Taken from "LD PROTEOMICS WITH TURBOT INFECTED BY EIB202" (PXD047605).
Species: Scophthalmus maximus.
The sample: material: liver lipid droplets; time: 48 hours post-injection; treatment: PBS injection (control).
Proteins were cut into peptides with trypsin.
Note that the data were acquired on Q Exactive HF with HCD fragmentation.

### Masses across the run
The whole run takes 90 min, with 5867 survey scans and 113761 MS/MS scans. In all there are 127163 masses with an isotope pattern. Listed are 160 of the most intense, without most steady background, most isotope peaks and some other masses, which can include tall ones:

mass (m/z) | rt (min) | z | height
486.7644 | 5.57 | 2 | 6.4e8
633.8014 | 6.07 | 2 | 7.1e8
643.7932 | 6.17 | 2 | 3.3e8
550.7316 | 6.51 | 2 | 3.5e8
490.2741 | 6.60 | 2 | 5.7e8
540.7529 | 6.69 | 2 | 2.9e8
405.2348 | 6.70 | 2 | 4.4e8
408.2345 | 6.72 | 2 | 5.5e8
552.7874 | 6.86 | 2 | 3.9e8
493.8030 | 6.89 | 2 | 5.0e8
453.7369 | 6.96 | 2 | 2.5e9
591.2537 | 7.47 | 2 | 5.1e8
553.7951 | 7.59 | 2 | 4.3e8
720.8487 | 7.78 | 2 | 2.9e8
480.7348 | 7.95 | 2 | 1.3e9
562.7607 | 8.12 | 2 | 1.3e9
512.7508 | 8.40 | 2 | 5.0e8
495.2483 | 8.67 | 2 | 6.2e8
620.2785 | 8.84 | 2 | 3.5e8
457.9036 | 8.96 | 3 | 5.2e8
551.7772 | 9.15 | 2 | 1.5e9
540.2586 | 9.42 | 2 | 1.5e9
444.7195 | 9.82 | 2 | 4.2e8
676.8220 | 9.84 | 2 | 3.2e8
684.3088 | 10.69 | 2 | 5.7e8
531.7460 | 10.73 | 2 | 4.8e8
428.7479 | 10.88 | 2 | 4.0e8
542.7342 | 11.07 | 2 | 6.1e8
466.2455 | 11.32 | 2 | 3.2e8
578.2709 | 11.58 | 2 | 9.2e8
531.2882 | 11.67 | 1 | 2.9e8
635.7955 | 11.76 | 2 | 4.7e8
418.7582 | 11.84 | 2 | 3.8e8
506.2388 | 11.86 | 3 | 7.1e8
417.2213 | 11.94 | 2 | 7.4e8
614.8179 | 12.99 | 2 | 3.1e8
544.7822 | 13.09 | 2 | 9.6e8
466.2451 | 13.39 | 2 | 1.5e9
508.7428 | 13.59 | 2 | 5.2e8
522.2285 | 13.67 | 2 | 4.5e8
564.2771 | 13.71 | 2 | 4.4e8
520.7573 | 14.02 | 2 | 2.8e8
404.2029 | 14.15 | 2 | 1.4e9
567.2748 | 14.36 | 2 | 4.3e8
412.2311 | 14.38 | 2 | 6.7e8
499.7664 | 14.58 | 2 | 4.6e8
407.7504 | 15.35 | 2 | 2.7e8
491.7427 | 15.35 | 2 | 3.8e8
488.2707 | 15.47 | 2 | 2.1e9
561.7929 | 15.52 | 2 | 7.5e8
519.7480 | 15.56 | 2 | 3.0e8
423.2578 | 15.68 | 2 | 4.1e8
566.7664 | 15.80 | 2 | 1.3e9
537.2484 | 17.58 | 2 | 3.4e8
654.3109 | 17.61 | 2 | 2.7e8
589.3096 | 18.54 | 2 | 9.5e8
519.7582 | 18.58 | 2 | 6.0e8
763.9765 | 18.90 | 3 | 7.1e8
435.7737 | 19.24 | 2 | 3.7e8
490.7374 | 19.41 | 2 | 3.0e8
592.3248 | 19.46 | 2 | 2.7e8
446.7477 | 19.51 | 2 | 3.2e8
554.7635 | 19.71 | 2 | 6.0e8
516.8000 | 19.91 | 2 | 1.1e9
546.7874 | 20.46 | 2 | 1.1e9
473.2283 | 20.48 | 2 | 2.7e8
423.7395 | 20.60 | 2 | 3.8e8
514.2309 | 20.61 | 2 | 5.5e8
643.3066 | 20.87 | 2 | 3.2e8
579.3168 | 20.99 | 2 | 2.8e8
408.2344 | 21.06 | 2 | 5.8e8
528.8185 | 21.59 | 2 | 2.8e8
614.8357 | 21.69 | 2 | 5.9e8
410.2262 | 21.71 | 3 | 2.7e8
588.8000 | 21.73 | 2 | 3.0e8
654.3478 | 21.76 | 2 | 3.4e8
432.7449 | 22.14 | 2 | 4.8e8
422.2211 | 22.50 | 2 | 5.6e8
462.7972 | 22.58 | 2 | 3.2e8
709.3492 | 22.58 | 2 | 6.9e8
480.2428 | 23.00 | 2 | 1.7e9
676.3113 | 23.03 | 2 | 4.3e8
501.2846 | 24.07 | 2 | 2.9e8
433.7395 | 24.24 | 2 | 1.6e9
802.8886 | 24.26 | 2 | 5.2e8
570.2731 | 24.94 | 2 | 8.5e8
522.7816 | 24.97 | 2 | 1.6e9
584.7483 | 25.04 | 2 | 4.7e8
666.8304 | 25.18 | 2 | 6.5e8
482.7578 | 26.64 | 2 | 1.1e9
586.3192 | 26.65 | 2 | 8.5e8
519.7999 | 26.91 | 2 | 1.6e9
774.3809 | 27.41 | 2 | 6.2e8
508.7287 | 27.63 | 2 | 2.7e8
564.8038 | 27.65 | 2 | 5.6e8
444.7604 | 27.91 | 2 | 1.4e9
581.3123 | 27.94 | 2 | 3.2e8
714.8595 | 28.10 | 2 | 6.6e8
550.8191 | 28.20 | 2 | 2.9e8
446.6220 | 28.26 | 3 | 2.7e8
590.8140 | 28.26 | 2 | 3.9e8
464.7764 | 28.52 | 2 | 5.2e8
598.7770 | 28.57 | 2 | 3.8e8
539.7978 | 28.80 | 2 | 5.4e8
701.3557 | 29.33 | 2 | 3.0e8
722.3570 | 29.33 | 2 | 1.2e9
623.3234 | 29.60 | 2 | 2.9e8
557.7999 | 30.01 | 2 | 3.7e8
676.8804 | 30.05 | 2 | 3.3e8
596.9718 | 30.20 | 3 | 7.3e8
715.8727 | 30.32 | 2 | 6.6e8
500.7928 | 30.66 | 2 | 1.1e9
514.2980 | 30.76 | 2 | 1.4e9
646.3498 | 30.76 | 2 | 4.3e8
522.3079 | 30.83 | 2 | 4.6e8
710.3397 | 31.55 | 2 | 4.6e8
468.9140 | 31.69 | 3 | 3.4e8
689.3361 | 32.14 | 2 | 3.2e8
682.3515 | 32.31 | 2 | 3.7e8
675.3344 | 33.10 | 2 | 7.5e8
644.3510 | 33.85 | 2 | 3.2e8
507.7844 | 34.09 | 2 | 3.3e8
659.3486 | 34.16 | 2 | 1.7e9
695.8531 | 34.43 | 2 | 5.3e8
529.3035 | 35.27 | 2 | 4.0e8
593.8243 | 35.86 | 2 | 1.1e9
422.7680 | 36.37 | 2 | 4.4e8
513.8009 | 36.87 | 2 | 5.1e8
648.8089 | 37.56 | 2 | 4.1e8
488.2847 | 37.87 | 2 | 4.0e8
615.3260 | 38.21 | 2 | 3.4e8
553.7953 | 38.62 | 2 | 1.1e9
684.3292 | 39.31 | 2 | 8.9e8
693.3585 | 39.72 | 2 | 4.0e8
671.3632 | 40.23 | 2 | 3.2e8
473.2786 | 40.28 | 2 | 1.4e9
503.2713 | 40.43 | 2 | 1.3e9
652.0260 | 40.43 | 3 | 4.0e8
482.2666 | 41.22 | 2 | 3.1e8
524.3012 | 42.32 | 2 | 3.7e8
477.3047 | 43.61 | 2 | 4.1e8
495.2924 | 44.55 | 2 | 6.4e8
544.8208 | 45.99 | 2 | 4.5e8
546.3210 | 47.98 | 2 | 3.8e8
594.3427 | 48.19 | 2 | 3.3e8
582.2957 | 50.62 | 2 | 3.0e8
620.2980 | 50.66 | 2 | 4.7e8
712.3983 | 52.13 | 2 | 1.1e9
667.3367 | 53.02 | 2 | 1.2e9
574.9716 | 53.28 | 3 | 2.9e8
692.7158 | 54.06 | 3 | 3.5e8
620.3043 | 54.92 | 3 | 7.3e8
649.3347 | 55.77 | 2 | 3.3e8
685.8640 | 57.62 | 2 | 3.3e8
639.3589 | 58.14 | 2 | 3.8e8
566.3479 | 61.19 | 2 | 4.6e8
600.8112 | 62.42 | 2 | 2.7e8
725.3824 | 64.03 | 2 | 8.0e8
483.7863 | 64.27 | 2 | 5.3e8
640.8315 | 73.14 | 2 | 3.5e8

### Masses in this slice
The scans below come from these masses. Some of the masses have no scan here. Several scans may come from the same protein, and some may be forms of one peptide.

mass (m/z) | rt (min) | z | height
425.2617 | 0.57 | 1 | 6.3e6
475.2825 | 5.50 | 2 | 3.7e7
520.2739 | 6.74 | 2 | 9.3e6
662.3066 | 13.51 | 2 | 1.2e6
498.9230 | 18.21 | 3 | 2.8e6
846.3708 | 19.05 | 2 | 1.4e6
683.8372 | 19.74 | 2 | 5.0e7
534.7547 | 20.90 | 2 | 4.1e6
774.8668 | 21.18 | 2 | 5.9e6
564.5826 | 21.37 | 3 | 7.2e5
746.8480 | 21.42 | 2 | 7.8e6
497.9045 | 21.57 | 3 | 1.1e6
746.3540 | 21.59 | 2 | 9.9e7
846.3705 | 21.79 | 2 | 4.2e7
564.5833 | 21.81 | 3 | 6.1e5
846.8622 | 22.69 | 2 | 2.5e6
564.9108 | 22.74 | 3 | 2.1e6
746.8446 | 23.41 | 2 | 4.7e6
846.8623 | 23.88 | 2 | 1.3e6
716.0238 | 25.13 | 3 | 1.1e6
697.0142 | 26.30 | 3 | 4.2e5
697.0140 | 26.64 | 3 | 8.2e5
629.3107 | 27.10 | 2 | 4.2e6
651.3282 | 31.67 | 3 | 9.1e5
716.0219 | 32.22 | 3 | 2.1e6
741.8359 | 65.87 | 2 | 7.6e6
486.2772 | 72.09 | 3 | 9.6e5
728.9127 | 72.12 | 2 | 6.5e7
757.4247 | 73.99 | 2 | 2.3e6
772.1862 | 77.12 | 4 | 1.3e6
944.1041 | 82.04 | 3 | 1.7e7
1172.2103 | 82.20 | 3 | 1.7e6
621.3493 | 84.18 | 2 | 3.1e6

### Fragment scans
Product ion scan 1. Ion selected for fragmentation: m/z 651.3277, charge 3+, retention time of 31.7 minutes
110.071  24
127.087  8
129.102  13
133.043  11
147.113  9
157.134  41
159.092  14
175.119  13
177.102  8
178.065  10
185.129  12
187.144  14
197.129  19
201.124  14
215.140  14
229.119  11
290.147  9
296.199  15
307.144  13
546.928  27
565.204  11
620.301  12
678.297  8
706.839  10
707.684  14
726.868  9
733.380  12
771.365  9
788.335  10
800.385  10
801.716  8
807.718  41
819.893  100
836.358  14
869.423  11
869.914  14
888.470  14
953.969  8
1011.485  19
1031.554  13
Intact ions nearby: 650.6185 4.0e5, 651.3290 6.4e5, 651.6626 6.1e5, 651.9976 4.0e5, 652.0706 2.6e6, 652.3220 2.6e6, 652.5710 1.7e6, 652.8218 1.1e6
Identified fragments:
* 147.11 = y1
* 307.14 = y2
* 706.84 = y11^2
* 771.37 = y12^2
* 819.89 = y13^2
* 546.93 = y13^3
* 869.42 = y14^2
* 215.14 = b2
* 129.10 = y1-H2O
* 197.13 = b2-H2O
* 296.20 = b3-H2O
* 187.14 = a2
* 133.04 = immonium C(cam)
Suggested sequence: LTVPESEKENYELLC(cam)K
Confidence in the match: probable

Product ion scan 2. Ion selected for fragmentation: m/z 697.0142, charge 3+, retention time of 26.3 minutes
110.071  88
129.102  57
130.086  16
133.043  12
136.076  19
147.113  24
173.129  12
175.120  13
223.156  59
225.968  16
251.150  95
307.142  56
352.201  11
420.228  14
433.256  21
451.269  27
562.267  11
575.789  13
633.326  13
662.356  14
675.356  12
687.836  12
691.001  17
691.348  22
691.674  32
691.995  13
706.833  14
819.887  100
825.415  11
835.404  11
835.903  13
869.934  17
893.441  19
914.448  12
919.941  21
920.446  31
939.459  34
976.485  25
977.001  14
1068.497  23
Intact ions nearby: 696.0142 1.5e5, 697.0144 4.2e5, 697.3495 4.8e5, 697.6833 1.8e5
Against scan 1, this peptide measures about 137.06 Da heavier. Shared peaks include scan 1's y1, y2, y11^2 and y13^2. Shifted by that mass: that scan's b2 to 352.20 (b3 here).
Identified fragments:
* 147.11 = y1
* 307.14 = y2
* 420.23 = y3
* 662.36 = y5
* 825.42 = y6
* 939.46 = y7
* 1068.50 = y8
* 706.83 = y11^2
* 819.89 = y13^2
* 919.94 = y15^2
* 976.49 = y16^2
* 251.15 = b2
* 352.20 = b3
* 451.27 = b4
* 893.44 = b8
* 575.79 = b10^2
* 835.40 = b14^2
* 129.10 = y1-H2O
* 130.09 = y1-NH3
* 433.26 = b4-H2O
* 223.16 = a2
* 691.00 = precursor-H2O^3
* 691.35 = precursor-NH3^3
* 110.07 = immonium H
* 133.04 = immonium C(cam)
* 136.08 = immonium Y
* 835.90 = b14^2 iso1
* 920.45 = y15^2 iso1
Suggested sequence: HLTVPESEKENYELLC(cam)K
Confidence in the match: secure

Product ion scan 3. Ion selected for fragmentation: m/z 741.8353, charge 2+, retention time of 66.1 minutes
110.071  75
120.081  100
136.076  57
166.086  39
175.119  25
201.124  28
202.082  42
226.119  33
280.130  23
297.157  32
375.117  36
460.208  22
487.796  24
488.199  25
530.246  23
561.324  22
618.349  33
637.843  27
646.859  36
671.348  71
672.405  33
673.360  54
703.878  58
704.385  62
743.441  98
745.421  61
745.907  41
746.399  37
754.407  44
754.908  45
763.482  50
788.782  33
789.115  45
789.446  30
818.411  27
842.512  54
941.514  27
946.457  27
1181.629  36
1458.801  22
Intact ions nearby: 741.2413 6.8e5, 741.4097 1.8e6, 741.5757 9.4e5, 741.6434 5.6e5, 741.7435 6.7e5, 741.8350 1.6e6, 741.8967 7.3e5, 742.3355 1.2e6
Identified fragments:
* 166.09 = y1
* 280.13 = y2
* 375.12 = b4
* 488.20 = b5
* 120.08 = immonium F
Suggested sequence: GSDDISLEEAVSNF
Confidence in the match: favoured

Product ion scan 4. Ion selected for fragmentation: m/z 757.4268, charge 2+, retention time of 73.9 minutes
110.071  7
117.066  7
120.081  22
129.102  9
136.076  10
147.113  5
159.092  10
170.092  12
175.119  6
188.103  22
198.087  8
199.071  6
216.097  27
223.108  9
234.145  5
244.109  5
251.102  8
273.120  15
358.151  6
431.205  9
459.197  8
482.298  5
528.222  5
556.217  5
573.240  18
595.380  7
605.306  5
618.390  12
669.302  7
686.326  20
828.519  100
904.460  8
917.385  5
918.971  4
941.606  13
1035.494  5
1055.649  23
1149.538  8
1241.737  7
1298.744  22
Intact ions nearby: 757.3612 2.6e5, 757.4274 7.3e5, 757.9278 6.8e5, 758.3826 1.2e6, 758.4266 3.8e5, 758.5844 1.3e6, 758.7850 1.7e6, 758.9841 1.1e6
Identified fragments:
* 147.11 = y1
* 234.15 = y2
* 618.39 = y6
* 828.52 = y8
* 941.61 = y9
* 1055.65 = y10
* 1241.74 = y11
* 1298.74 = y12
* 216.10 = b2
* 273.12 = b3
* 459.20 = b4
* 573.24 = b5
* 686.33 = b6
* 129.10 = y1-H2O
* 198.09 = b2-H2O
* 556.22 = b5-NH3
* 669.30 = b6-NH3
* 117.07 = a1
* 188.10 = a2
* 431.21 = a4
* 244.11 = internal GW
* 358.15 = internal GWN
* 482.30 = internal PIGTL
* 595.38 = internal PIGTLL
* 159.09 = immonium W
Suggested sequence: (cam)-SAGWNIPIGTLLSK
Confidence in the match: uncertain

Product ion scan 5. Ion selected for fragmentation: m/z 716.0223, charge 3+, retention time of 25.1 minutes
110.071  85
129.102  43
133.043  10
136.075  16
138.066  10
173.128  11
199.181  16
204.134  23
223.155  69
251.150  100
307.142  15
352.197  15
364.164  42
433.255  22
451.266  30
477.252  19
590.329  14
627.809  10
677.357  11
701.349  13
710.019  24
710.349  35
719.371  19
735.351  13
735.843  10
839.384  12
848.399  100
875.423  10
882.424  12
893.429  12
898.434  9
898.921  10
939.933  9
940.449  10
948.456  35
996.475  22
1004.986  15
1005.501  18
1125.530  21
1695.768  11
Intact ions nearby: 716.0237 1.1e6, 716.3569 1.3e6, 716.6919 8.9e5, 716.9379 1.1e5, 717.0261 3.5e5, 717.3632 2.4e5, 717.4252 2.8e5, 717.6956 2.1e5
Identified fragments: none
Suggested sequence: no reliable match

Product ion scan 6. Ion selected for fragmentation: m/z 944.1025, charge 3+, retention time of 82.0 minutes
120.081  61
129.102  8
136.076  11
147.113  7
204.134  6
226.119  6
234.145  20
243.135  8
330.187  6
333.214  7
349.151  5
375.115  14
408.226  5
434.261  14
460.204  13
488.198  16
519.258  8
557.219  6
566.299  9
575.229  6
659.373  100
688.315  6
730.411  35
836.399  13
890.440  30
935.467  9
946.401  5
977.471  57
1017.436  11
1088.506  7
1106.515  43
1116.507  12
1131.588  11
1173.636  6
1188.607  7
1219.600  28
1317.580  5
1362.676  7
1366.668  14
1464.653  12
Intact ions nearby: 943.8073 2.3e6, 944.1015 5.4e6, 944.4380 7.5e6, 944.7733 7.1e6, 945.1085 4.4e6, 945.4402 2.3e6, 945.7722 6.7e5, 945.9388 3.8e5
Identified fragments:
* 147.11 = y1
* 234.15 = y2
* 333.21 = y3
* 434.26 = y4
* 659.37 = y7
* 330.19 = y7^2
* 730.41 = y8
* 890.44 = y9
* 977.47 = y10
* 1106.52 = y11
* 1219.60 = y12
* 1366.67 = y13
* 375.12 = b4
* 488.20 = b5
* 575.23 = b6
* 688.32 = b7
* 946.40 = b9
* 1017.44 = b10
* 1116.51 = b11
* 1317.58 = b13
* 1464.65 = b14
* 129.10 = y1-H2O
* 1088.51 = y11-H2O
* 557.22 = b6-H2O
* 460.20 = a5
* 226.12 = internal APG
* 243.14 = internal LE
* 349.15 = internal SNF
* 408.23 = internal FFL
* 120.08 = immonium F
Suggested sequence: GSDDISLEEAVSNFFLESC(cam)APGATVSK
Confidence in the match: probable
Further peaks fit a co-eluting peptide: DKPFFPTLINYMSSGPVVAM(ox)VWEGK [z=3] - y2 204.13, y4 519.26, y7 836.40, y8 935.47, y10 1131.59, b10 1173.64, y11 1188.61, y13 1362.68

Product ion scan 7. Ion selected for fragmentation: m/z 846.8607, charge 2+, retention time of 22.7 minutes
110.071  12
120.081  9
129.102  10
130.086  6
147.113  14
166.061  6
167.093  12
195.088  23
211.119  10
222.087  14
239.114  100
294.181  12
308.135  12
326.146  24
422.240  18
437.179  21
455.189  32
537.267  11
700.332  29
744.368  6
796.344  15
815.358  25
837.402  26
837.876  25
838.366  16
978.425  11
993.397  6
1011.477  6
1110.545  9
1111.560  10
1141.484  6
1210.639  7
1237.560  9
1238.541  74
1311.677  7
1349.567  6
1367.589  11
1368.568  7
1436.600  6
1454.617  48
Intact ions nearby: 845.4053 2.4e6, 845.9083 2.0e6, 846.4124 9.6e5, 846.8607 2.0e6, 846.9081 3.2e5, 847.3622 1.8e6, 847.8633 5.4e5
Identified fragments:
* 147.11 = y1
* 294.18 = y2
* 422.24 = y4
* 537.27 = y5
* 700.33 = y6
* 815.36 = y7
* 978.43 = y8
* 1141.48 = y9
* 1238.54 = y10
* 1367.59 = y11
* 1454.62 = y12
* 796.34 = y13^2
* 239.11 = b2
* 326.15 = b3
* 455.19 = b4
* 993.40 = b8
* 129.10 = y1-H2O
* 130.09 = y1-NH3
* 1349.57 = y11-H2O
* 1436.60 = y12-H2O
* 308.14 = b3-H2O
* 437.18 = b4-H2O
* 211.12 = a2
* 110.07 = immonium H
* 120.08 = immonium F
Suggested sequence: THSEPYYN(deam)YDGAFK
Confidence in the match: secure

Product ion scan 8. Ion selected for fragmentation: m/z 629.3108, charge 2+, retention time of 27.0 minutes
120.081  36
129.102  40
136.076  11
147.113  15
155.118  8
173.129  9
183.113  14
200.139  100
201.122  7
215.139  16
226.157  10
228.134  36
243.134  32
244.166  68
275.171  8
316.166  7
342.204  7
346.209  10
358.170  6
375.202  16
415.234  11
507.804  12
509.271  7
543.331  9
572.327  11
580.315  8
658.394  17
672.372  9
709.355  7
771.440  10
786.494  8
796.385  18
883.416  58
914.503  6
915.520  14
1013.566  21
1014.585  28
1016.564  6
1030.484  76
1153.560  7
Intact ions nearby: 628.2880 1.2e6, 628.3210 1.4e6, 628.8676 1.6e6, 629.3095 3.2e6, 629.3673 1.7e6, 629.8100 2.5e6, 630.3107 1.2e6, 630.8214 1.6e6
Identified fragments:
* 147.11 = y1
* 275.17 = y3
* 346.21 = y4
* 509.27 = y5
* 580.32 = y6
* 709.36 = y7
* 796.39 = y8
* 883.42 = y9
* 1030.48 = y10
* 228.13 = b2
* 375.20 = b3
* 129.10 = y1-H2O
* 201.12 = y2-NH3
* 200.14 = a2
* 120.08 = immonium F
* 136.08 = immonium Y
Suggested sequence: NLFSSEAYAGAK
Confidence in the match: secure

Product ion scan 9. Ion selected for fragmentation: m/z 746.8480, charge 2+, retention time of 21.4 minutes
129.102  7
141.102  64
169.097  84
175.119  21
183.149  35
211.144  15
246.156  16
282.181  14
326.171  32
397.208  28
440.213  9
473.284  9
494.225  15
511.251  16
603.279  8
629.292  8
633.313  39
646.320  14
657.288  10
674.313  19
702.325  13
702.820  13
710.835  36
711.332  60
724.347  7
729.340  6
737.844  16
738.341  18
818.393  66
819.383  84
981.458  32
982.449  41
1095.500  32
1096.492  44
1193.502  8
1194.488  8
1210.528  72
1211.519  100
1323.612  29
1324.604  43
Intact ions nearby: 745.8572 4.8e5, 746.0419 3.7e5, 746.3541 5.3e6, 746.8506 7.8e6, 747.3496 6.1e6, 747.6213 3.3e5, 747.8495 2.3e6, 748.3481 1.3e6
Identified fragments:
* 175.12 = y1
* 246.16 = y2
* 473.28 = y4
* 633.31 = y5
* 819.38 = y7
* 982.45 = y8
* 1096.49 = y9
* 1211.52 = y10
* 1324.60 = y11
* 711.33 = y12^2
* 169.10 = b2
* 282.18 = b3
* 397.21 = b4
* 511.25 = b5
* 674.31 = b6
* 1193.50 = y10-H2O
* 1194.49 = y10-NH3
* 702.33 = y12-H2O^2
* 702.82 = y12-NH3^2
* 494.23 = b5-NH3
* 657.29 = b6-NH3
* 141.10 = a2
* 646.32 = a6
* 737.84 = precursor-H2O^2
* 183.15 = internal PI-CO
* 211.14 = internal PI
* 326.17 = internal PID
* 440.21 = internal PIDN
* 603.28 = internal PIDNY
* 738.34 = precursor-H2O^2 iso1
Suggested sequence: APIDNYAN(deam)C(cam)NLAR
Confidence in the match: probable
Could also be: APIDNYANC(cam)NLAR isolated at M+1 (outside chance)

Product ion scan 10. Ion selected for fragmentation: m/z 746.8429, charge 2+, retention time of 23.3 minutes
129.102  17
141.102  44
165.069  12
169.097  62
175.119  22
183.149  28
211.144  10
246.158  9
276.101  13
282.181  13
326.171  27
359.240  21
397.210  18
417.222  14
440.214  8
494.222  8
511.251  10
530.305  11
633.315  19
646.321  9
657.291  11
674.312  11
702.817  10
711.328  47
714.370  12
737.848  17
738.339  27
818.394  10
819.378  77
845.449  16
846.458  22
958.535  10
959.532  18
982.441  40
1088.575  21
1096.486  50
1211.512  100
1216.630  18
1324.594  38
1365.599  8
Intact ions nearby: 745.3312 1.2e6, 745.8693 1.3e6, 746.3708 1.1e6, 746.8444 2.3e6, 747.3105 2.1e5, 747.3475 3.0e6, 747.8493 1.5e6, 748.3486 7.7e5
The same precursor as scan 9, but 2 min later. The peaks in common include scan 9's y2, y5, y7, y8, y9, y10, y11 and y12^2.
Identified fragments:
* 175.12 = y1
* 246.16 = y2
* 359.24 = y3
* 633.32 = y5
* 819.38 = y7
* 982.44 = y8
* 1096.49 = y9
* 1211.51 = y10
* 1324.59 = y11
* 711.33 = y12^2
* 169.10 = b2
* 282.18 = b3
* 397.21 = b4
* 511.25 = b5
* 674.31 = b6
* 702.82 = y12-NH3^2
* 494.22 = b5-NH3
* 657.29 = b6-NH3
* 141.10 = a2
* 646.32 = a6
* 737.85 = precursor-H2O^2
* 738.34 = precursor-NH3^2
* 183.15 = internal PI-CO
* 211.14 = internal PI
* 326.17 = internal PID
* 440.21 = internal PIDN
Suggested sequence: APIDNYAN(deam)C(cam)NLAR
Confidence in the match: probable
Could also be: APIDNYANC(cam)N(deam)LAR (outside chance)

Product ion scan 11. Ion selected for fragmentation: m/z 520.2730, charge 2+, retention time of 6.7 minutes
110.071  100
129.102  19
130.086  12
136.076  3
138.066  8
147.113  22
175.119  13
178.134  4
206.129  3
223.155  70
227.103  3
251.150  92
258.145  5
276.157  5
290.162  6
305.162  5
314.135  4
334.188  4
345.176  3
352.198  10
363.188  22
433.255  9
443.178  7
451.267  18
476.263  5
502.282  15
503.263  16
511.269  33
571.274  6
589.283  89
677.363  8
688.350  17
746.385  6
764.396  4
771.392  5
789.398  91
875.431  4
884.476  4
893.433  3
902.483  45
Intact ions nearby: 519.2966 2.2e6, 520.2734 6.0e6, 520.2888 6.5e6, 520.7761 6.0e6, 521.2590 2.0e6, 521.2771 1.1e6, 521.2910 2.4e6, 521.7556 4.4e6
Against scan 2, this peptide measures about 1049.49 Da lighter. Recurring here: that scan's b2, b3, b4, b8 and y1.
Identified fragments:
* 147.11 = y1
* 276.16 = y2
* 363.19 = y3
* 589.28 = y5
* 688.35 = y6
* 789.40 = y7
* 902.48 = y8
* 251.15 = b2
* 352.20 = b3
* 451.27 = b4
* 677.36 = b6
* 764.40 = b7
* 893.43 = b8
* 129.10 = y1-H2O
* 130.09 = y1-NH3
* 258.15 = y2-H2O
* 345.18 = y3-H2O
* 571.27 = y5-H2O
* 771.39 = y7-H2O
* 884.48 = y8-H2O
* 334.19 = b3-H2O
* 433.26 = b4-H2O
* 746.39 = b7-H2O
* 875.43 = b8-H2O
* 223.16 = a2
* 511.27 = precursor-H2O^2
* 227.10 = internal PE
* 314.14 = internal PES
* 443.18 = internal PESE
* 110.07 = immonium H
Suggested sequence: HLTVPESEK
Confidence in the match: secure

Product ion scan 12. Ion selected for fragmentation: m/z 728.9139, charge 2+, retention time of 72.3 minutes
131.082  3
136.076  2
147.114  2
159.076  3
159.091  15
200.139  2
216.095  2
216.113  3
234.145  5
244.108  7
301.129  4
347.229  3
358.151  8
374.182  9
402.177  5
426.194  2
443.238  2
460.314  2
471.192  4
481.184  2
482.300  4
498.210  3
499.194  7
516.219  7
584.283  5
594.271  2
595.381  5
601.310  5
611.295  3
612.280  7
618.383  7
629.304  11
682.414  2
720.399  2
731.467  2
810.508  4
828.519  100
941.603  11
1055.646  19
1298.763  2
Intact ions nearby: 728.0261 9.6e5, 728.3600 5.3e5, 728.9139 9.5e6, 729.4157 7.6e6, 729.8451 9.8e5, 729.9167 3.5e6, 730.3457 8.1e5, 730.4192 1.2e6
Identified fragments:
* 147.11 = y1
* 234.15 = y2
* 347.23 = y3
* 460.31 = y4
* 618.38 = y6
* 731.47 = y7
* 828.52 = y8
* 941.60 = y9
* 1055.65 = y10
* 159.08 = b2
* 402.18 = b4
* 516.22 = b5
* 629.30 = b6
* 810.51 = y8-H2O
* 498.21 = b5-H2O
* 499.19 = b5-NH3
* 611.30 = b6-H2O
* 612.28 = b6-NH3
* 131.08 = a2
* 374.18 = a4
* 601.31 = a6
* 720.40 = precursor-NH3^2
* 216.11 = internal GW-CO
* 244.11 = internal GW
* 301.13 = internal WN
* 358.15 = internal GWN
* 482.30 = internal PIGTL
* 595.38 = internal PIGTLL
* 159.09 = immonium W
Suggested sequence: SAGWNIPIGTLLSK
Confidence in the match: secure

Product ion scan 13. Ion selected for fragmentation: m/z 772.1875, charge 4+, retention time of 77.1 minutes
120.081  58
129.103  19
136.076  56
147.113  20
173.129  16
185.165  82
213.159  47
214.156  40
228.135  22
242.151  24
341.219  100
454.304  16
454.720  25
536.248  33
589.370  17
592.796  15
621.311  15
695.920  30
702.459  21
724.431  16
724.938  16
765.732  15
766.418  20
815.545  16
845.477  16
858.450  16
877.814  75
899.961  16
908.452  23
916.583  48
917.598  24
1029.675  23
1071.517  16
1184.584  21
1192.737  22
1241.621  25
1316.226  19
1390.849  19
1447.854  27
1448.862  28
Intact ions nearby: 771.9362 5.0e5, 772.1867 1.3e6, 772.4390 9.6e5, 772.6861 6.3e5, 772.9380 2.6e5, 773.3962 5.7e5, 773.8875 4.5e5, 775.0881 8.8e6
Identified fragments:
* 147.11 = y1
* 589.37 = y5
* 702.46 = y6
* 815.55 = y7
* 916.58 = y8
* 1029.68 = y9
* 1192.74 = y10
* 1390.85 = y12
* 695.92 = y12^2
* 1447.85 = y13
* 724.43 = y13^2
* 1316.23 = y23^2
* 877.81 = y23^3
* 213.16 = b2
* 341.22 = b3
* 454.30 = b4
* 129.10 = y1-H2O
* 845.48 = b8-H2O
* 185.17 = a2
* 214.16 = internal QL-CO
* 228.14 = internal VQ
* 242.15 = internal QL
* 120.08 = immonium F
* 136.08 = immonium Y
* 724.94 = y13^2 iso1
* 1448.86 = y13 iso1
Suggested sequence: LVQLPPNTDHFVYLGPTYITILNSLKK isolated at M+1
Confidence in the match: probable

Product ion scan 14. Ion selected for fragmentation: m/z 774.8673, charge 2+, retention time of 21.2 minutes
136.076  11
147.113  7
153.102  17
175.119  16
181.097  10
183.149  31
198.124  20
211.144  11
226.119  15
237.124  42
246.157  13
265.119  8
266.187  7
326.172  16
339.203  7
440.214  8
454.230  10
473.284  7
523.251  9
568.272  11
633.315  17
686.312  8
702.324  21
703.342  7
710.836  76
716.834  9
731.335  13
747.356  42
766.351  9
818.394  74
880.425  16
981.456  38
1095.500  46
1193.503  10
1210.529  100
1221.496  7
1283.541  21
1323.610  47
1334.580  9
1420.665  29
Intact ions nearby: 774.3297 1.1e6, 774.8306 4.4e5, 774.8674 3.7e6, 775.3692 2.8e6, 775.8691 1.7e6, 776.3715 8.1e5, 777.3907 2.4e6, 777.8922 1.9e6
Against scan 9, this peptide measures about 56.04 Da heavier. The peaks in common include that scan's y1, y2, y4 and y5.
Identified fragments:
* 175.12 = y1
* 246.16 = y2
* 473.28 = y4
* 633.32 = y5
* 747.36 = y6
* 818.39 = y7
* 981.46 = y8
* 1095.50 = y9
* 1210.53 = y10
* 1323.61 = y11
* 1420.67 = y12
* 710.84 = y12^2
* 226.12 = b2
* 339.20 = b3
* 454.23 = b4
* 568.27 = b5
* 731.34 = b6
* 1193.50 = y10-NH3
* 702.32 = y12-NH3^2
* 198.12 = a2
* 703.34 = a6
* 766.35 = precursor-NH3^2
* 183.15 = internal PI-CO
* 211.14 = internal PI
* 326.17 = internal PID
* 440.21 = internal PIDN
* 136.08 = immonium Y
Suggested sequence: (cam)-APIDNYANC(cam)NLAR
Confidence in the match: probable

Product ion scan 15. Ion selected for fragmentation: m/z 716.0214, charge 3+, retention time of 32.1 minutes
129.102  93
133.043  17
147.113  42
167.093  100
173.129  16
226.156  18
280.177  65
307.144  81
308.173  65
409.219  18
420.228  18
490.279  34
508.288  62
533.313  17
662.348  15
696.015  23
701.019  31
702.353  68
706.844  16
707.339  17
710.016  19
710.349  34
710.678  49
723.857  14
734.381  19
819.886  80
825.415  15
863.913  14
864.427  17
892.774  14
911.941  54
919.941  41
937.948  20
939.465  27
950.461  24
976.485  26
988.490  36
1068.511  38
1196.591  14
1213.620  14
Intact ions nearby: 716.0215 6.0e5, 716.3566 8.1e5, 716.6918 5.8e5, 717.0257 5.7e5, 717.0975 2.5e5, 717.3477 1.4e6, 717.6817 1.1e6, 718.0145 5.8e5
Compared with scan 2, this peptide measures about 57.02 Da heavier. Shared peaks include scan 2's y5, y6, y7, y8, y11^2, y13^2, y15^2 and y16^2. Moved by the same mass, divided by the ion's charge: scan 2's b2 to 308.17, b3 to 409.22, b4 to 508.29, b8 to 950.46, b14^2 to 863.91.
Identified fragments:
* 147.11 = y1
* 307.14 = y2
* 420.23 = y3
* 533.31 = y4
* 662.35 = y5
* 825.42 = y6
* 939.47 = y7
* 1068.51 = y8
* 1196.59 = y9
* 706.84 = y11^2
* 819.89 = y13^2
* 919.94 = y15^2
* 976.49 = y16^2
* 308.17 = b2
* 409.22 = b3
* 508.29 = b4
* 734.38 = b6
* 950.46 = b8
* 863.91 = b14^2
* 129.10 = y1-H2O
* 490.28 = b4-H2O
* 911.94 = b15-NH3^2
* 167.09 = a1
* 280.18 = a2
* 710.02 = precursor-H2O^3
* 710.35 = precursor-NH3^3
* 133.04 = immonium C(cam)
* 710.68 = precursor-NH3^3 iso1
Suggested sequence: H(cam)LTVPESEKENYELLC(cam)K
Confidence in the match: favoured
Could also be: (cam)-HLTVPESEKENYELLC(cam)K (outside chance)

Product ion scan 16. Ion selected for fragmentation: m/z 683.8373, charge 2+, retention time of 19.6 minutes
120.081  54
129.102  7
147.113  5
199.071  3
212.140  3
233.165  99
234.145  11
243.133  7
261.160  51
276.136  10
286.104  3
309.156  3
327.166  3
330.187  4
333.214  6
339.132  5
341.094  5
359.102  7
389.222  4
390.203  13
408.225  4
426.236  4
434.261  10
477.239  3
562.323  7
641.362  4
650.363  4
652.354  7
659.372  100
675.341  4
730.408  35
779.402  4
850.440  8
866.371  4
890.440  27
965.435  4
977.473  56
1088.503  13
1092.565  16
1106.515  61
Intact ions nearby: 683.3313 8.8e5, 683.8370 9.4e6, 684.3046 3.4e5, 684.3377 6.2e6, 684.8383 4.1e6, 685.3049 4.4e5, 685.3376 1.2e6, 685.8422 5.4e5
Against scan 6, this peptide measures about 1463.63 Da lighter. Recurring here: that scan's y3, y4, y7, y7^2, y8, y9, y10 and y11.
Identified fragments:
* 147.11 = y1
* 234.15 = y2
* 333.21 = y3
* 434.26 = y4
* 562.32 = y6
* 659.37 = y7
* 330.19 = y7^2
* 730.41 = y8
* 890.44 = y9
* 977.47 = y10
* 1106.52 = y11
* 261.16 = b2
* 390.20 = b3
* 477.24 = b4
* 129.10 = y1-H2O
* 641.36 = y7-H2O
* 1088.50 = y11-H2O
* 233.17 = a2
* 243.13 = internal LE
* 327.17 = internal PGAT
* 426.24 = internal PGATV
* 120.08 = immonium F
Suggested sequence: FLESC(cam)APGATVSK
Confidence in the match: secure

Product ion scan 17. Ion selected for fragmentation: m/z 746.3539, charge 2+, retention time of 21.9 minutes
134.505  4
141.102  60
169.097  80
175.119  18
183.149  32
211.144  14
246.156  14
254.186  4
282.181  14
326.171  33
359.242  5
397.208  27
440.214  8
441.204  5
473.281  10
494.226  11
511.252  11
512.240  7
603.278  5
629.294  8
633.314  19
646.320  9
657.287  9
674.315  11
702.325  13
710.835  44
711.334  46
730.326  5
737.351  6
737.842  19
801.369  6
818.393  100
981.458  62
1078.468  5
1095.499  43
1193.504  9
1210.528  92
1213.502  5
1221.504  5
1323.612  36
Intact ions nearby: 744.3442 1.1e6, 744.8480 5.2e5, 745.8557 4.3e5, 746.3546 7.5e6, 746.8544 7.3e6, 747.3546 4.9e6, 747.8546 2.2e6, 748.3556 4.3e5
Against scan 14, the neutral mass is about 57.03 Da lighter. The peaks in common include scan 14's y4, y5, y7, y8, y9, y10, y11 and y12^2. Moved by the same mass: scan 14's b2 to 169.10, b3 to 282.18, b4 to 397.21, b5 to 511.25, b6 to 674.32.
Identified fragments:
* 175.12 = y1
* 246.16 = y2
* 359.24 = y3
* 473.28 = y4
* 633.31 = y5
* 818.39 = y7
* 981.46 = y8
* 1095.50 = y9
* 1210.53 = y10
* 1323.61 = y11
* 710.84 = y12^2
* 169.10 = b2
* 282.18 = b3
* 397.21 = b4
* 511.25 = b5
* 674.32 = b6
* 730.33 = y6-NH3
* 801.37 = y7-NH3
* 1078.47 = y9-NH3
* 1193.50 = y10-NH3
* 702.33 = y12-NH3^2
* 494.23 = b5-NH3
* 657.29 = b6-NH3
* 141.10 = a2
* 254.19 = a3
* 646.32 = a6
* 737.35 = precursor-H2O^2
* 737.84 = precursor-NH3^2
* 183.15 = internal PI-CO
* 211.14 = internal PI
* 326.17 = internal PID
* 440.21 = internal PIDN
* 603.28 = internal PIDNY
* 711.33 = y12^2 iso1
Suggested sequence: APIDNYANC(cam)NLAR
Confidence in the match: secure

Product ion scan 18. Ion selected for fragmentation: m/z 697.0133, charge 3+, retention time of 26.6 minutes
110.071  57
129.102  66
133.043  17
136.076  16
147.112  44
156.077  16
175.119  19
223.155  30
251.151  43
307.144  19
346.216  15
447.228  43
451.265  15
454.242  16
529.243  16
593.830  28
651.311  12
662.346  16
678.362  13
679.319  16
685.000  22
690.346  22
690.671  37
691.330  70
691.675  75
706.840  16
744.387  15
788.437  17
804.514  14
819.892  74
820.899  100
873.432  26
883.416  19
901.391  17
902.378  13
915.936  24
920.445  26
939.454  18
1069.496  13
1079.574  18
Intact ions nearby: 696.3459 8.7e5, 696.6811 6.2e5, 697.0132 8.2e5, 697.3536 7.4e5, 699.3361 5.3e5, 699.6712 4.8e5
The same precursor as scan 2 and at about the same time. Shared peaks include scan 2's b2, b4, y1, y2, y5, y7, y11^2 and y13^2.
Identified fragments:
* 147.11 = y1
* 307.14 = y2
* 662.35 = y5
* 939.45 = y7
* 706.84 = y11^2
* 819.89 = y13^2
* 251.15 = b2
* 451.27 = b4
* 447.23 = b8^2
* 129.10 = y1-H2O
* 223.16 = a2
* 691.33 = precursor-NH3^3
* 110.07 = immonium H
* 133.04 = immonium C(cam)
* 136.08 = immonium Y
Suggested sequence: HLTVPESEKENYELLC(cam)K
Confidence in the match: secure

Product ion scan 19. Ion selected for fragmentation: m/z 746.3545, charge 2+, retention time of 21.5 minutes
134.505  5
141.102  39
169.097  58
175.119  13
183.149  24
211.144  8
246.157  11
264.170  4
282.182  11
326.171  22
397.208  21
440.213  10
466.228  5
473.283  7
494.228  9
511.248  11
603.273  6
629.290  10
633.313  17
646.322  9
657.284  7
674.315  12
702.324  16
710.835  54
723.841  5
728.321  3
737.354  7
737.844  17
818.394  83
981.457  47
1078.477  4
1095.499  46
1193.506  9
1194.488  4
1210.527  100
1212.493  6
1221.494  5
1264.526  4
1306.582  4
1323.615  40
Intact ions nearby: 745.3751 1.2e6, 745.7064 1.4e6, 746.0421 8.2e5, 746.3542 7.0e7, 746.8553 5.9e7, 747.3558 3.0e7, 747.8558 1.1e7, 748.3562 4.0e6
The same precursor as scan 17 and at about the same time. The peaks in common include that scan's y4, y5, y7, y8, y9, y10, y11 and y12^2.
Identified fragments:
* 175.12 = y1
* 246.16 = y2
* 473.28 = y4
* 633.31 = y5
* 818.39 = y7
* 981.46 = y8
* 1095.50 = y9
* 1210.53 = y10
* 1323.62 = y11
* 710.84 = y12^2
* 169.10 = b2
* 282.18 = b3
* 397.21 = b4
* 511.25 = b5
* 674.32 = b6
* 1078.48 = y9-NH3
* 1193.51 = y10-NH3
* 1306.58 = y11-NH3
* 702.32 = y12-NH3^2
* 264.17 = b3-H2O
* 494.23 = b5-NH3
* 657.28 = b6-NH3
* 728.32 = b7-NH3
* 141.10 = a2
* 646.32 = a6
* 737.35 = precursor-H2O^2
* 737.84 = precursor-NH3^2
* 183.15 = internal PI-CO
* 211.14 = internal PI
* 326.17 = internal PID
* 440.21 = internal PIDN
* 603.27 = internal PIDNY
Suggested sequence: APIDNYANC(cam)NLAR
Confidence in the match: secure

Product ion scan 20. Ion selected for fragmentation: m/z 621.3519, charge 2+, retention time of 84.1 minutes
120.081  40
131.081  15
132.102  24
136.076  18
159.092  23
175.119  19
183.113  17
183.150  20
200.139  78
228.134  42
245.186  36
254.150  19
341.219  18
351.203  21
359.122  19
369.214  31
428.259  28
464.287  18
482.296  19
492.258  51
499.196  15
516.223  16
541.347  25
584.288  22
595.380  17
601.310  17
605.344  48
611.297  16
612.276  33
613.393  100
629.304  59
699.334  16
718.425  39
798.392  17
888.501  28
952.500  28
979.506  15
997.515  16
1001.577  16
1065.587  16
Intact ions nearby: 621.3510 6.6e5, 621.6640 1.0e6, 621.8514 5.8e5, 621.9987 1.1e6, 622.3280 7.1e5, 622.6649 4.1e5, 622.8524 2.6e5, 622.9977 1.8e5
Identified fragments:
* 132.10 = y1
* 245.19 = y2
* 613.39 = y6
* 516.22 = b5
* 629.30 = b6
* 997.52 = b10
* 595.38 = y6-H2O
* 499.20 = b5-NH3
* 611.30 = b6-H2O
* 612.28 = b6-NH3
* 979.51 = b10-H2O
* 131.08 = a2
* 601.31 = a6
* 369.21 = internal PIGT
* 482.30 = internal PIGTL
* 159.09 = immonium W
Suggested sequence: SAGWNIPIGTLL
Confidence in the match: uncertain
Could also be: SAGWNIPIGTLI (uncertain)

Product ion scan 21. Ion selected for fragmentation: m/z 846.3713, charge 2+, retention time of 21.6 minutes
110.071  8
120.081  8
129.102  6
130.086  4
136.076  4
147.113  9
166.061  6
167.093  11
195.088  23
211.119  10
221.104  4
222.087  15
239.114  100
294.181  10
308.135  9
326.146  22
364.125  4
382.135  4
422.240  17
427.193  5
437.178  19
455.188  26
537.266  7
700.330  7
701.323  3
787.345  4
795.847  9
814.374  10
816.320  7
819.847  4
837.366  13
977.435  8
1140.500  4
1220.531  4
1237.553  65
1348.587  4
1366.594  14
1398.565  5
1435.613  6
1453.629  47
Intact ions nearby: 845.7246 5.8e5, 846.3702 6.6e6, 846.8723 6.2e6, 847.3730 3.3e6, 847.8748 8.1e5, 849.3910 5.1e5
Relative to scan 7, the neutral mass is about 0.98 Da lighter. Recurring here: scan 7's b2, b3, b4, y1, y2, y4, y5 and y6. Shifted by that mass: that scan's y7 to 814.37, y8 to 977.44, y9 to 1140.50, y10 to 1237.55, y11 to 1366.59.
Identified fragments:
* 147.11 = y1
* 294.18 = y2
* 422.24 = y4
* 537.27 = y5
* 700.33 = y6
* 814.37 = y7
* 977.44 = y8
* 1140.50 = y9
* 1237.55 = y10
* 1366.59 = y11
* 1453.63 = y12
* 795.85 = y13^2
* 239.11 = b2
* 326.15 = b3
* 455.19 = b4
* 1398.57 = b12
* 129.10 = y1-H2O
* 130.09 = y1-NH3
* 1220.53 = y10-NH3
* 1348.59 = y11-H2O
* 1435.61 = y12-H2O
* 221.10 = b2-H2O
* 308.14 = b3-H2O
* 437.18 = b4-H2O
* 211.12 = a2
* 427.19 = a4
* 837.37 = precursor-H2O^2
* 816.32 = internal PYYNYD
* 110.07 = immonium H
* 120.08 = immonium F
* 136.08 = immonium Y
Suggested sequence: THSEPYYNYDGAFK
Confidence in the match: secure

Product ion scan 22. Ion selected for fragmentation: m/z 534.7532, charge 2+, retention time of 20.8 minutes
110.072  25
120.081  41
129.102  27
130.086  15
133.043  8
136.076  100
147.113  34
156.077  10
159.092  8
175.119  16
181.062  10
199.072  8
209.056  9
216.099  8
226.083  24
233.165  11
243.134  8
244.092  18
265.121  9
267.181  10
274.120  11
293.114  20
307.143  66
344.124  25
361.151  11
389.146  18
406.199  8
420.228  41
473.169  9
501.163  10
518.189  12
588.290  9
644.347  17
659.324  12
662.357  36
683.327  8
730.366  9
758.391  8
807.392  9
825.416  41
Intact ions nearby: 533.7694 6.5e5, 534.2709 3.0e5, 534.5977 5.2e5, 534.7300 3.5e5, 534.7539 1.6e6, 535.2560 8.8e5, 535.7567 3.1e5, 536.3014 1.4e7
Compared with scan 18, this peptide measures about 1020.53 Da lighter. Shared peaks include scan 18's y1, y2 and y5.
Identified fragments:
* 147.11 = y1
* 307.14 = y2
* 420.23 = y3
* 662.36 = y5
* 825.42 = y6
* 244.09 = b2
* 129.10 = y1-H2O
* 130.09 = y1-NH3
* 644.35 = y5-H2O
* 226.08 = b2-H2O
* 389.15 = b3-H2O
* 518.19 = b4-H2O
* 216.10 = a2
* 243.13 = internal EL
* 265.12 = internal YE-CO
* 274.12 = internal LC(cam)
* 293.11 = internal YE
* 406.20 = internal YEL
* 133.04 = immonium C(cam)
* 136.08 = immonium Y
Suggested sequence: ENYELLC(cam)K
Confidence in the match: secure

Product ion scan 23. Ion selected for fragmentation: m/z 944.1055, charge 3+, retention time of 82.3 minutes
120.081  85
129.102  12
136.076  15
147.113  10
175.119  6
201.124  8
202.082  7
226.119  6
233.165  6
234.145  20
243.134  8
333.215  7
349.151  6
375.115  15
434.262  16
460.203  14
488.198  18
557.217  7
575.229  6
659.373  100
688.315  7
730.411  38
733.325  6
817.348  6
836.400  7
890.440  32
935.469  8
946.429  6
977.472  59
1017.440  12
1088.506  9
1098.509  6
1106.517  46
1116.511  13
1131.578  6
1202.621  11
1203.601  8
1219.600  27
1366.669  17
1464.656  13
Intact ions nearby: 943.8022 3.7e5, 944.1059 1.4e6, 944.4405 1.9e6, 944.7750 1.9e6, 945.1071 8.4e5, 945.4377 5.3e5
The same precursor as scan 6 and at about the same time. Recurring here: that scan's y4, y7, y8, y9, y10, y11, y12 and y13.
Identified fragments:
* 147.11 = y1
* 234.15 = y2
* 333.22 = y3
* 434.26 = y4
* 659.37 = y7
* 730.41 = y8
* 890.44 = y9
* 977.47 = y10
* 1106.52 = y11
* 1219.60 = y12
* 1366.67 = y13
* 375.12 = b4
* 488.20 = b5
* 575.23 = b6
* 688.32 = b7
* 1017.44 = b10
* 1116.51 = b11
* 1464.66 = b14
* 129.10 = y1-H2O
* 1088.51 = y11-H2O
* 557.22 = b6-H2O
* 460.20 = a5
* 201.12 = internal IS
* 202.08 = internal SN
* 226.12 = internal APG
* 243.13 = internal LE
* 349.15 = internal SNF
* 120.08 = immonium F
Suggested sequence: GSDDISLEEAVSNFFLESC(cam)APGATVSK
Confidence in the match: secure

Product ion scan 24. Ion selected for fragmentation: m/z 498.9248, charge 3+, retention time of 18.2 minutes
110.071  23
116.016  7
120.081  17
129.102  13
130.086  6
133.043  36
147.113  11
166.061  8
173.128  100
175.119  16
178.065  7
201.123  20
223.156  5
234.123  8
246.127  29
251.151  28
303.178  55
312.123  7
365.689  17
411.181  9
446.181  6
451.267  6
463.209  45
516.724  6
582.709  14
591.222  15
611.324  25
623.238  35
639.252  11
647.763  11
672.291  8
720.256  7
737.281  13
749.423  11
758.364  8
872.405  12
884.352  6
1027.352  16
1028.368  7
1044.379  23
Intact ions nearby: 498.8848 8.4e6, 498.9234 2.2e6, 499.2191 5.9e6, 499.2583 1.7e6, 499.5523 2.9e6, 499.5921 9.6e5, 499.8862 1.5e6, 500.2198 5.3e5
Identified fragments:
* 147.11 = y1
* 749.42 = y7
* 611.32 = y11^2
* 129.10 = y1-H2O
* 130.09 = y1-NH3
* 133.04 = a1
* 246.13 = a2
* 120.08 = immonium F
Suggested sequence: C(cam)LTENKGEVAFVK
Confidence in the match: probable
Further peaks fit a co-eluting peptide: SLLHC(cam)FNC(cam)C(cam)GAR [z=3] - y1 175.12, b2 201.12, y3 303.18, b4 451.27, y4 463.21, y5 623.24, y6 737.28, b6 758.36, b7 872.41, y7 884.35, y8 1044.38

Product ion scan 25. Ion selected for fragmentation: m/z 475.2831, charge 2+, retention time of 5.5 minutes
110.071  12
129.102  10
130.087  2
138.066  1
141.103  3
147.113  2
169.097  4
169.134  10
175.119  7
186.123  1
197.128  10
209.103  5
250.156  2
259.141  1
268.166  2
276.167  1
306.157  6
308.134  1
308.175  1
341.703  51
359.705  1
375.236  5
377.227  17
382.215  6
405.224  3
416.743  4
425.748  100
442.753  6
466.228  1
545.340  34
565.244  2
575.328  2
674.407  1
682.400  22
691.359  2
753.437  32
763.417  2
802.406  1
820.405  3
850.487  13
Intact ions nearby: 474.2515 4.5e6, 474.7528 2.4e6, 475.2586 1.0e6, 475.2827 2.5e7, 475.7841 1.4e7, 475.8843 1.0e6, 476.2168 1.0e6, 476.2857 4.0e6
Identified fragments:
* 175.12 = y1
* 276.17 = y2
* 375.24 = y3
* 545.34 = y5
* 682.40 = y6
* 341.70 = y6^2
* 753.44 = y7
* 850.49 = y8
* 425.75 = y8^2
* 197.13 = b2
* 268.17 = b3
* 405.22 = b4
* 575.33 = b6
* 259.14 = y2-NH3
* 416.74 = y8-H2O^2
* 250.16 = b3-H2O
* 169.13 = a2
* 377.23 = a4
* 141.10 = internal PA-CO
* 169.10 = internal PA
* 209.10 = internal AH
* 306.16 = internal PAH
* 110.07 = immonium H
Suggested sequence: VPAHAVVTR
Confidence in the match: secure

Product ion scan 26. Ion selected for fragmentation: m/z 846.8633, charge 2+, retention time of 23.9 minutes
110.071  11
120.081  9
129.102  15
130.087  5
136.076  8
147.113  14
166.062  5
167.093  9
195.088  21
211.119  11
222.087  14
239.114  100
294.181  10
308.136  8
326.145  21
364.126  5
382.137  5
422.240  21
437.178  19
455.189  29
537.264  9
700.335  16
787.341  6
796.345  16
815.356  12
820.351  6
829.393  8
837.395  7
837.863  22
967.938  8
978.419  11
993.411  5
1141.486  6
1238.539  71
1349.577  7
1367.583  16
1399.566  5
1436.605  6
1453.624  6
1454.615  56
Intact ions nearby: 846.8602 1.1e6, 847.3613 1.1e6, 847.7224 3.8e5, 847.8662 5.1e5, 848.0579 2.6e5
Same precursor as scan 7. Recurring here: scan 7's y6, y7, y8, y9, y10, y11, y12 and y13^2.
Identified fragments:
* 147.11 = y1
* 294.18 = y2
* 422.24 = y4
* 537.26 = y5
* 700.34 = y6
* 815.36 = y7
* 978.42 = y8
* 1141.49 = y9
* 1238.54 = y10
* 1367.58 = y11
* 1454.62 = y12
* 796.35 = y13^2
* 239.11 = b2
* 326.15 = b3
* 455.19 = b4
* 129.10 = y1-H2O
* 130.09 = y1-NH3
* 1349.58 = y11-H2O
* 1436.61 = y12-H2O
* 787.34 = y13-H2O^2
* 308.14 = b3-H2O
* 437.18 = b4-H2O
* 211.12 = a2
* 837.86 = precursor-H2O^2
* 110.07 = immonium H
* 120.08 = immonium F
* 136.08 = immonium Y
Suggested sequence: THSEPYYN(deam)YDGAFK
Confidence in the match: secure

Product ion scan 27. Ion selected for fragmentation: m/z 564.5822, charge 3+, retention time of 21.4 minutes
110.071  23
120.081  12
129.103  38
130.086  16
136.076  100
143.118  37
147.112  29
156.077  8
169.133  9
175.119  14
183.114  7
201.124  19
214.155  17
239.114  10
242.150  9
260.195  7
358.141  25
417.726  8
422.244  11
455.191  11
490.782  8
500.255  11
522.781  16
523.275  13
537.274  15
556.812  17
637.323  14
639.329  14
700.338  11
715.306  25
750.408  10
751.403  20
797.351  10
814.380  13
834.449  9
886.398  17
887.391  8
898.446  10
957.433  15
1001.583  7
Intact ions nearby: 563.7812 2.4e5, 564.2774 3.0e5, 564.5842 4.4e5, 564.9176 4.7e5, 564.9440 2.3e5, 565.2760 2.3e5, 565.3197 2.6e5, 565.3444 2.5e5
Same neutral mass as scan 21, at another charge and at about the same time. Shared peaks include scan 21's b2, b4, y1, y4, y5, y6 and y7.
Identified fragments:
* 147.11 = y1
* 183.11 = y3^2
* 422.24 = y4
* 537.27 = y5
* 700.34 = y6
* 814.38 = y7
* 239.11 = b2
* 455.19 = b4
* 715.31 = b6
* 129.10 = y1-H2O
* 130.09 = y1-NH3
* 797.35 = y7-NH3
* 110.07 = immonium H
* 120.08 = immonium F
* 136.08 = immonium Y
Suggested sequence: THSEPYYNYDGAFK
Confidence in the match: secure

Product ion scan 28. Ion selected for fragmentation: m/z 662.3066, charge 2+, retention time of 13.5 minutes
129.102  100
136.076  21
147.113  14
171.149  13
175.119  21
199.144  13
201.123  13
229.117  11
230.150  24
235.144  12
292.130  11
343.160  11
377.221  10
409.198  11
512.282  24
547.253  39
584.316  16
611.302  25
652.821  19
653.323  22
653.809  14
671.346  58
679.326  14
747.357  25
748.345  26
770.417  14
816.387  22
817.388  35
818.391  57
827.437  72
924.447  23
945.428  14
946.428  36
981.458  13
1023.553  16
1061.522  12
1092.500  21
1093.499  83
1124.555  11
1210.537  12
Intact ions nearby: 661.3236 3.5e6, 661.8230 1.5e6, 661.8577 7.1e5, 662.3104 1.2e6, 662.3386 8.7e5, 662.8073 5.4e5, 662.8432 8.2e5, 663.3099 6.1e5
Compared with scan 17, this peptide measures about 168.09 Da lighter. Shared peaks include that scan's y1, y7, y8 and y10. Moved by the same mass: that scan's b4 to 229.12 (b2 here), b5 to 343.16 (b3 here).
Identified fragments:
* 175.12 = y1
* 747.36 = y6
* 818.39 = y7
* 981.46 = y8
* 1210.54 = y10
* 229.12 = b2
* 343.16 = b3
* 201.12 = a2
* 136.08 = immonium Y
Suggested sequence: IDNYANC(cam)NLAR
Confidence in the match: secure

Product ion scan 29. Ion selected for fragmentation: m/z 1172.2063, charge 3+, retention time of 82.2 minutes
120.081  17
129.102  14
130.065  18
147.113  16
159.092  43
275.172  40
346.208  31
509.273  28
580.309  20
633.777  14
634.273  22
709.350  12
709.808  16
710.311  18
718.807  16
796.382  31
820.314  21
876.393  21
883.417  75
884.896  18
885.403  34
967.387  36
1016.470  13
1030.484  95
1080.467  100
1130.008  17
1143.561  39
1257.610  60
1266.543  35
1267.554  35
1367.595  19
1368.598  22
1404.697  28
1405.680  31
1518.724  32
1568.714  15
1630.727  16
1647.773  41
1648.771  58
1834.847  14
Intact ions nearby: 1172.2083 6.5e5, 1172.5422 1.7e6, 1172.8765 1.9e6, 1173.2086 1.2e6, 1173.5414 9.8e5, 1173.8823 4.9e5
Against scan 8, the neutral mass is about 2256.99 Da heavier. Recurring here: that scan's y3, y4, y5, y6, y7, y8, y9 and y10.
Identified fragments:
* 147.11 = y1
* 275.17 = y3
* 346.21 = y4
* 509.27 = y5
* 580.31 = y6
* 709.35 = y7
* 796.38 = y8
* 883.42 = y9
* 1030.48 = y10
* 1143.56 = y11
* 1257.61 = y12
* 1518.72 = y14
* 1647.77 = y15
* 1405.68 = y25^2
* 820.31 = b7
* 967.39 = b8
* 1080.47 = b9
* 1266.54 = b10
* 633.78 = b10^2
* 1367.60 = b11
* 884.90 = b15^2
* 129.10 = y1-H2O
* 1630.73 = y15-NH3
* 1016.47 = b9-CH4SO
* 718.81 = b12-H2O^2
* 120.08 = immonium F
* 159.09 = immonium W
* 885.40 = b15^2 iso1
* 1267.55 = b10 iso1
* 1368.60 = b11 iso1
* 1648.77 = y15 iso1
Suggested sequence: KDQDM(ox)ADFIWTSLNSVENFNLFSSEAYAGAK
Confidence in the match: secure

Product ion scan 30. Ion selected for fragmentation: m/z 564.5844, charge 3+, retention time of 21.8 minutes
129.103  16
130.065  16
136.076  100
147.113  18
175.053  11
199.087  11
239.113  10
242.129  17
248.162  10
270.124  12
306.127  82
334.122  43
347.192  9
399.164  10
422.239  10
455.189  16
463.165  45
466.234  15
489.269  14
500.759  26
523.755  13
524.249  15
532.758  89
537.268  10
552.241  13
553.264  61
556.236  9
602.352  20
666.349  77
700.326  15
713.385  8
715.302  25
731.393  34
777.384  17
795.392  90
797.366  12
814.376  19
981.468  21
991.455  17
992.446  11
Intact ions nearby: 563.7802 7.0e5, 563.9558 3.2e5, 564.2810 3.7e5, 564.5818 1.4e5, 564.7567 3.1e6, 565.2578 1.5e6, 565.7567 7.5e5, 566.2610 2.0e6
The same neutral mass as scan 21, at another charge and at about the same time. Recurring here: scan 21's b2, b4, y1, y4, y5, y6 and y7.
Identified fragments:
* 147.11 = y1
* 422.24 = y4
* 537.27 = y5
* 700.33 = y6
* 814.38 = y7
* 239.11 = b2
* 455.19 = b4
* 552.24 = b5
* 715.30 = b6
* 129.10 = y1-H2O
* 524.25 = a5
* 136.08 = immonium Y
Suggested sequence: THSEPYYNYDGAFK
Confidence in the match: secure
Further peaks fit a co-eluting peptide: M(ox)WELSAM(ox)TK [z=2] - y2 248.16, b2 334.12, b3 463.17, y4 466.23, y5 553.26, y6 666.35, y7 795.39, y8 981.47

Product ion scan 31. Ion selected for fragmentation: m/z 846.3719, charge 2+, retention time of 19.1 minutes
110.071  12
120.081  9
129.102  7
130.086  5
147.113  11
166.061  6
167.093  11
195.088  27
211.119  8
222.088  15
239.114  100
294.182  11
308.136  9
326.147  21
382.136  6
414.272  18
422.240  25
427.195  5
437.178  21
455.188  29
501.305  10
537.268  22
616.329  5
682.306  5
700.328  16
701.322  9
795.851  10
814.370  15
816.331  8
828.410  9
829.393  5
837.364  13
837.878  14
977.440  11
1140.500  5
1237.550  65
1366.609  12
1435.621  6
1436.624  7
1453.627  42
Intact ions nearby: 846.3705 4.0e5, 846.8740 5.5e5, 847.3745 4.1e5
Same precursor as scan 21, but 2 min earlier. The peaks in common include scan 21's y6, y7, y8, y9, y10, y11, y12 and y13^2.
Identified fragments:
* 147.11 = y1
* 294.18 = y2
* 422.24 = y4
* 537.27 = y5
* 700.33 = y6
* 814.37 = y7
* 977.44 = y8
* 1140.50 = y9
* 1237.55 = y10
* 1366.61 = y11
* 1453.63 = y12
* 795.85 = y13^2
* 239.11 = b2
* 326.15 = b3
* 455.19 = b4
* 129.10 = y1-H2O
* 130.09 = y1-NH3
* 1435.62 = y12-H2O
* 308.14 = b3-H2O
* 437.18 = b4-H2O
* 211.12 = a2
* 427.20 = a4
* 837.36 = precursor-H2O^2
* 110.07 = immonium H
* 120.08 = immonium F
* 1436.62 = y12-H2O iso1
Suggested sequence: THSEPYYNYDGAFK
Confidence in the match: secure

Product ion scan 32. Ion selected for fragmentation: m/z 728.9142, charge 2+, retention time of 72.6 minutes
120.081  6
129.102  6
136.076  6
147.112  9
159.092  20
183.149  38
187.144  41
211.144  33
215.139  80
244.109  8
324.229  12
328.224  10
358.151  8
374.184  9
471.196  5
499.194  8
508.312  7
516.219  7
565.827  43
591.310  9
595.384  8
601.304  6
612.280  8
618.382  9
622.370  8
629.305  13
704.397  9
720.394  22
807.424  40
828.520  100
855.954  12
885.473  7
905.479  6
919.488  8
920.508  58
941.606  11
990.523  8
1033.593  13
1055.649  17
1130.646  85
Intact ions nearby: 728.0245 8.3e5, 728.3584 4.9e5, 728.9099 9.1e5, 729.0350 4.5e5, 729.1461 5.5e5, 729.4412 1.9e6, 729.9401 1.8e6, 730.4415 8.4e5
The same precursor as scan 12 and at about the same time. Shared peaks include that scan's b5, b6, y1, y6, y8, y9 and y10.
Identified fragments:
* 147.11 = y1
* 618.38 = y6
* 828.52 = y8
* 941.61 = y9
* 1055.65 = y10
* 516.22 = b5
* 629.31 = b6
* 129.10 = y1-H2O
* 499.19 = b5-NH3
* 612.28 = b6-NH3
* 720.39 = precursor-NH3^2
* 324.23 = internal IPI
* 328.22 = internal TLL
* 358.15 = internal GWN
* 595.38 = internal PIGTLL
* 159.09 = immonium W
Suggested sequence: SAGWNIPIGTLLSK
Confidence in the match: probable

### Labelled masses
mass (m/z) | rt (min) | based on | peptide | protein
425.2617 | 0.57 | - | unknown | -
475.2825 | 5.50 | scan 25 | VPAHAVVTR | Serotransferrin (A0A6A4TNT9)
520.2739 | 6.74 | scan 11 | HLTVPESEK | Serotransferrin (A0A6A4TNT9)
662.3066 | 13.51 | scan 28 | IDNYANC(cam)NLAR | Serotransferrin (A0A6A4TNT9)
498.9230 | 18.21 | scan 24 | C(cam)LTENKGEVAFVK | Serotransferrin (A0A6A4TNT9)
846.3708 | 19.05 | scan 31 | THSEPYYNYDGAFK | Serotransferrin (A0A6A4TNT9)
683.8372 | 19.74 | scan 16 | FLESC(cam)APGATVSK | Serotransferrin (A0A6A4TNT9)
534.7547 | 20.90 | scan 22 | ENYELLC(cam)K | Serotransferrin (A0A6A4TNT9)
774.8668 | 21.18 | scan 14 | (cam)-APIDNYANC(cam)NLAR | Serotransferrin (A0A6A4TNT9)
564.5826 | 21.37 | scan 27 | THSEPYYNYDGAFK | Serotransferrin (A0A6A4TNT9)
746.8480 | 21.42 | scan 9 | APIDNYAN(deam)C(cam)NLAR | Serotransferrin (A0A6A4TNT9)
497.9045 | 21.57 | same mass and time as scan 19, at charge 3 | APIDNYANC(cam)NLAR | Serotransferrin (A0A6A4TNT9)
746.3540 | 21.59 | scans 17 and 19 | APIDNYANC(cam)NLAR | Serotransferrin (A0A6A4TNT9)
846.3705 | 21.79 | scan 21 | THSEPYYNYDGAFK | Serotransferrin (A0A6A4TNT9)
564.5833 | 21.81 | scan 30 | THSEPYYNYDGAFK | Serotransferrin (A0A6A4TNT9)
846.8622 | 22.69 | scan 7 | THSEPYYN(deam)YDGAFK | Serotransferrin (A0A6A4TNT9)
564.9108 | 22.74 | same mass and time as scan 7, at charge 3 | THSEPYYN(deam)YDGAFK | Serotransferrin (A0A6A4TNT9)
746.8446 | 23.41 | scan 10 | APIDNYAN(deam)C(cam)NLAR (site uncertain) | Serotransferrin (A0A6A4TNT9)
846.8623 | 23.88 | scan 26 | THSEPYYN(deam)YDGAFK | Serotransferrin (A0A6A4TNT9)
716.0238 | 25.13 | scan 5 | unknown | -
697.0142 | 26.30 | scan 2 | HLTVPESEKENYELLC(cam)K | Serotransferrin (A0A6A4TNT9)
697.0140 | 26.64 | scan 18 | HLTVPESEKENYELLC(cam)K | Serotransferrin (A0A6A4TNT9)
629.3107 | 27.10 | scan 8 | NLFSSEAYAGAK | Serotransferrin (A0A6A4TNT9)
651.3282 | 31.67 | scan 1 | LTVPESEKENYELLC(cam)K | Serotransferrin (A0A6A4TNT9)
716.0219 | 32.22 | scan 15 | H(cam)LTVPESEKENYELLC(cam)K (site uncertain) | Serotransferrin (A0A6A4TNT9)
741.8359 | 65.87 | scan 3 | GSDDISLEEAVSNF (uncertain) | Serotransferrin (A0A6A4TNT9), if the peptide is right
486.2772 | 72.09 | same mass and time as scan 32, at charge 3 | SAGWNIPIGTLLSK | Serotransferrin (A0A6A4TNT9)
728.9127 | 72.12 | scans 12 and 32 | SAGWNIPIGTLLSK | Serotransferrin (A0A6A4TNT9)
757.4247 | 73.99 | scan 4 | (cam)-SAGWNIPIGTLLSK (uncertain) | Serotransferrin (A0A6A4TNT9), if the peptide is right
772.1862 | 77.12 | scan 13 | LVQLPPNTDHFVYLGPTYITILNSLKK isolated at M+1 | Serotransferrin (A0A6A4TNT9)
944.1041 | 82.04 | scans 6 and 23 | GSDDISLEEAVSNFFLESC(cam)APGATVSK | Serotransferrin (A0A6A4TNT9)
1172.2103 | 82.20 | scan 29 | KDQDM(ox)ADFIWTSLNSVENFNLFSSEAYAGAK | Serotransferrin (A0A6A4TNT9)
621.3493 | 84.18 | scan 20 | SAGWNIPIGTLL (only a guess) | Serotransferrin (A0A6A4TNT9), if the peptide is right

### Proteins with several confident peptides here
- Scans 1, 2, 6, 7, 8, 9, 10, 11, 12, 13, 14, 15, 16, 17, 18, 19, 21, 22, 23, 24, 25, 26, 27, 28, 29, 30, 31 and 32: 15 peptides of Serotransferrin (F2P81_000588, A0A6A4TNT9). These scans cover residues 133-146, 153-179, 191-234, 239-291 and 302-328 of its 2221 residues. Scans 3, 4 and 20 may belong here too.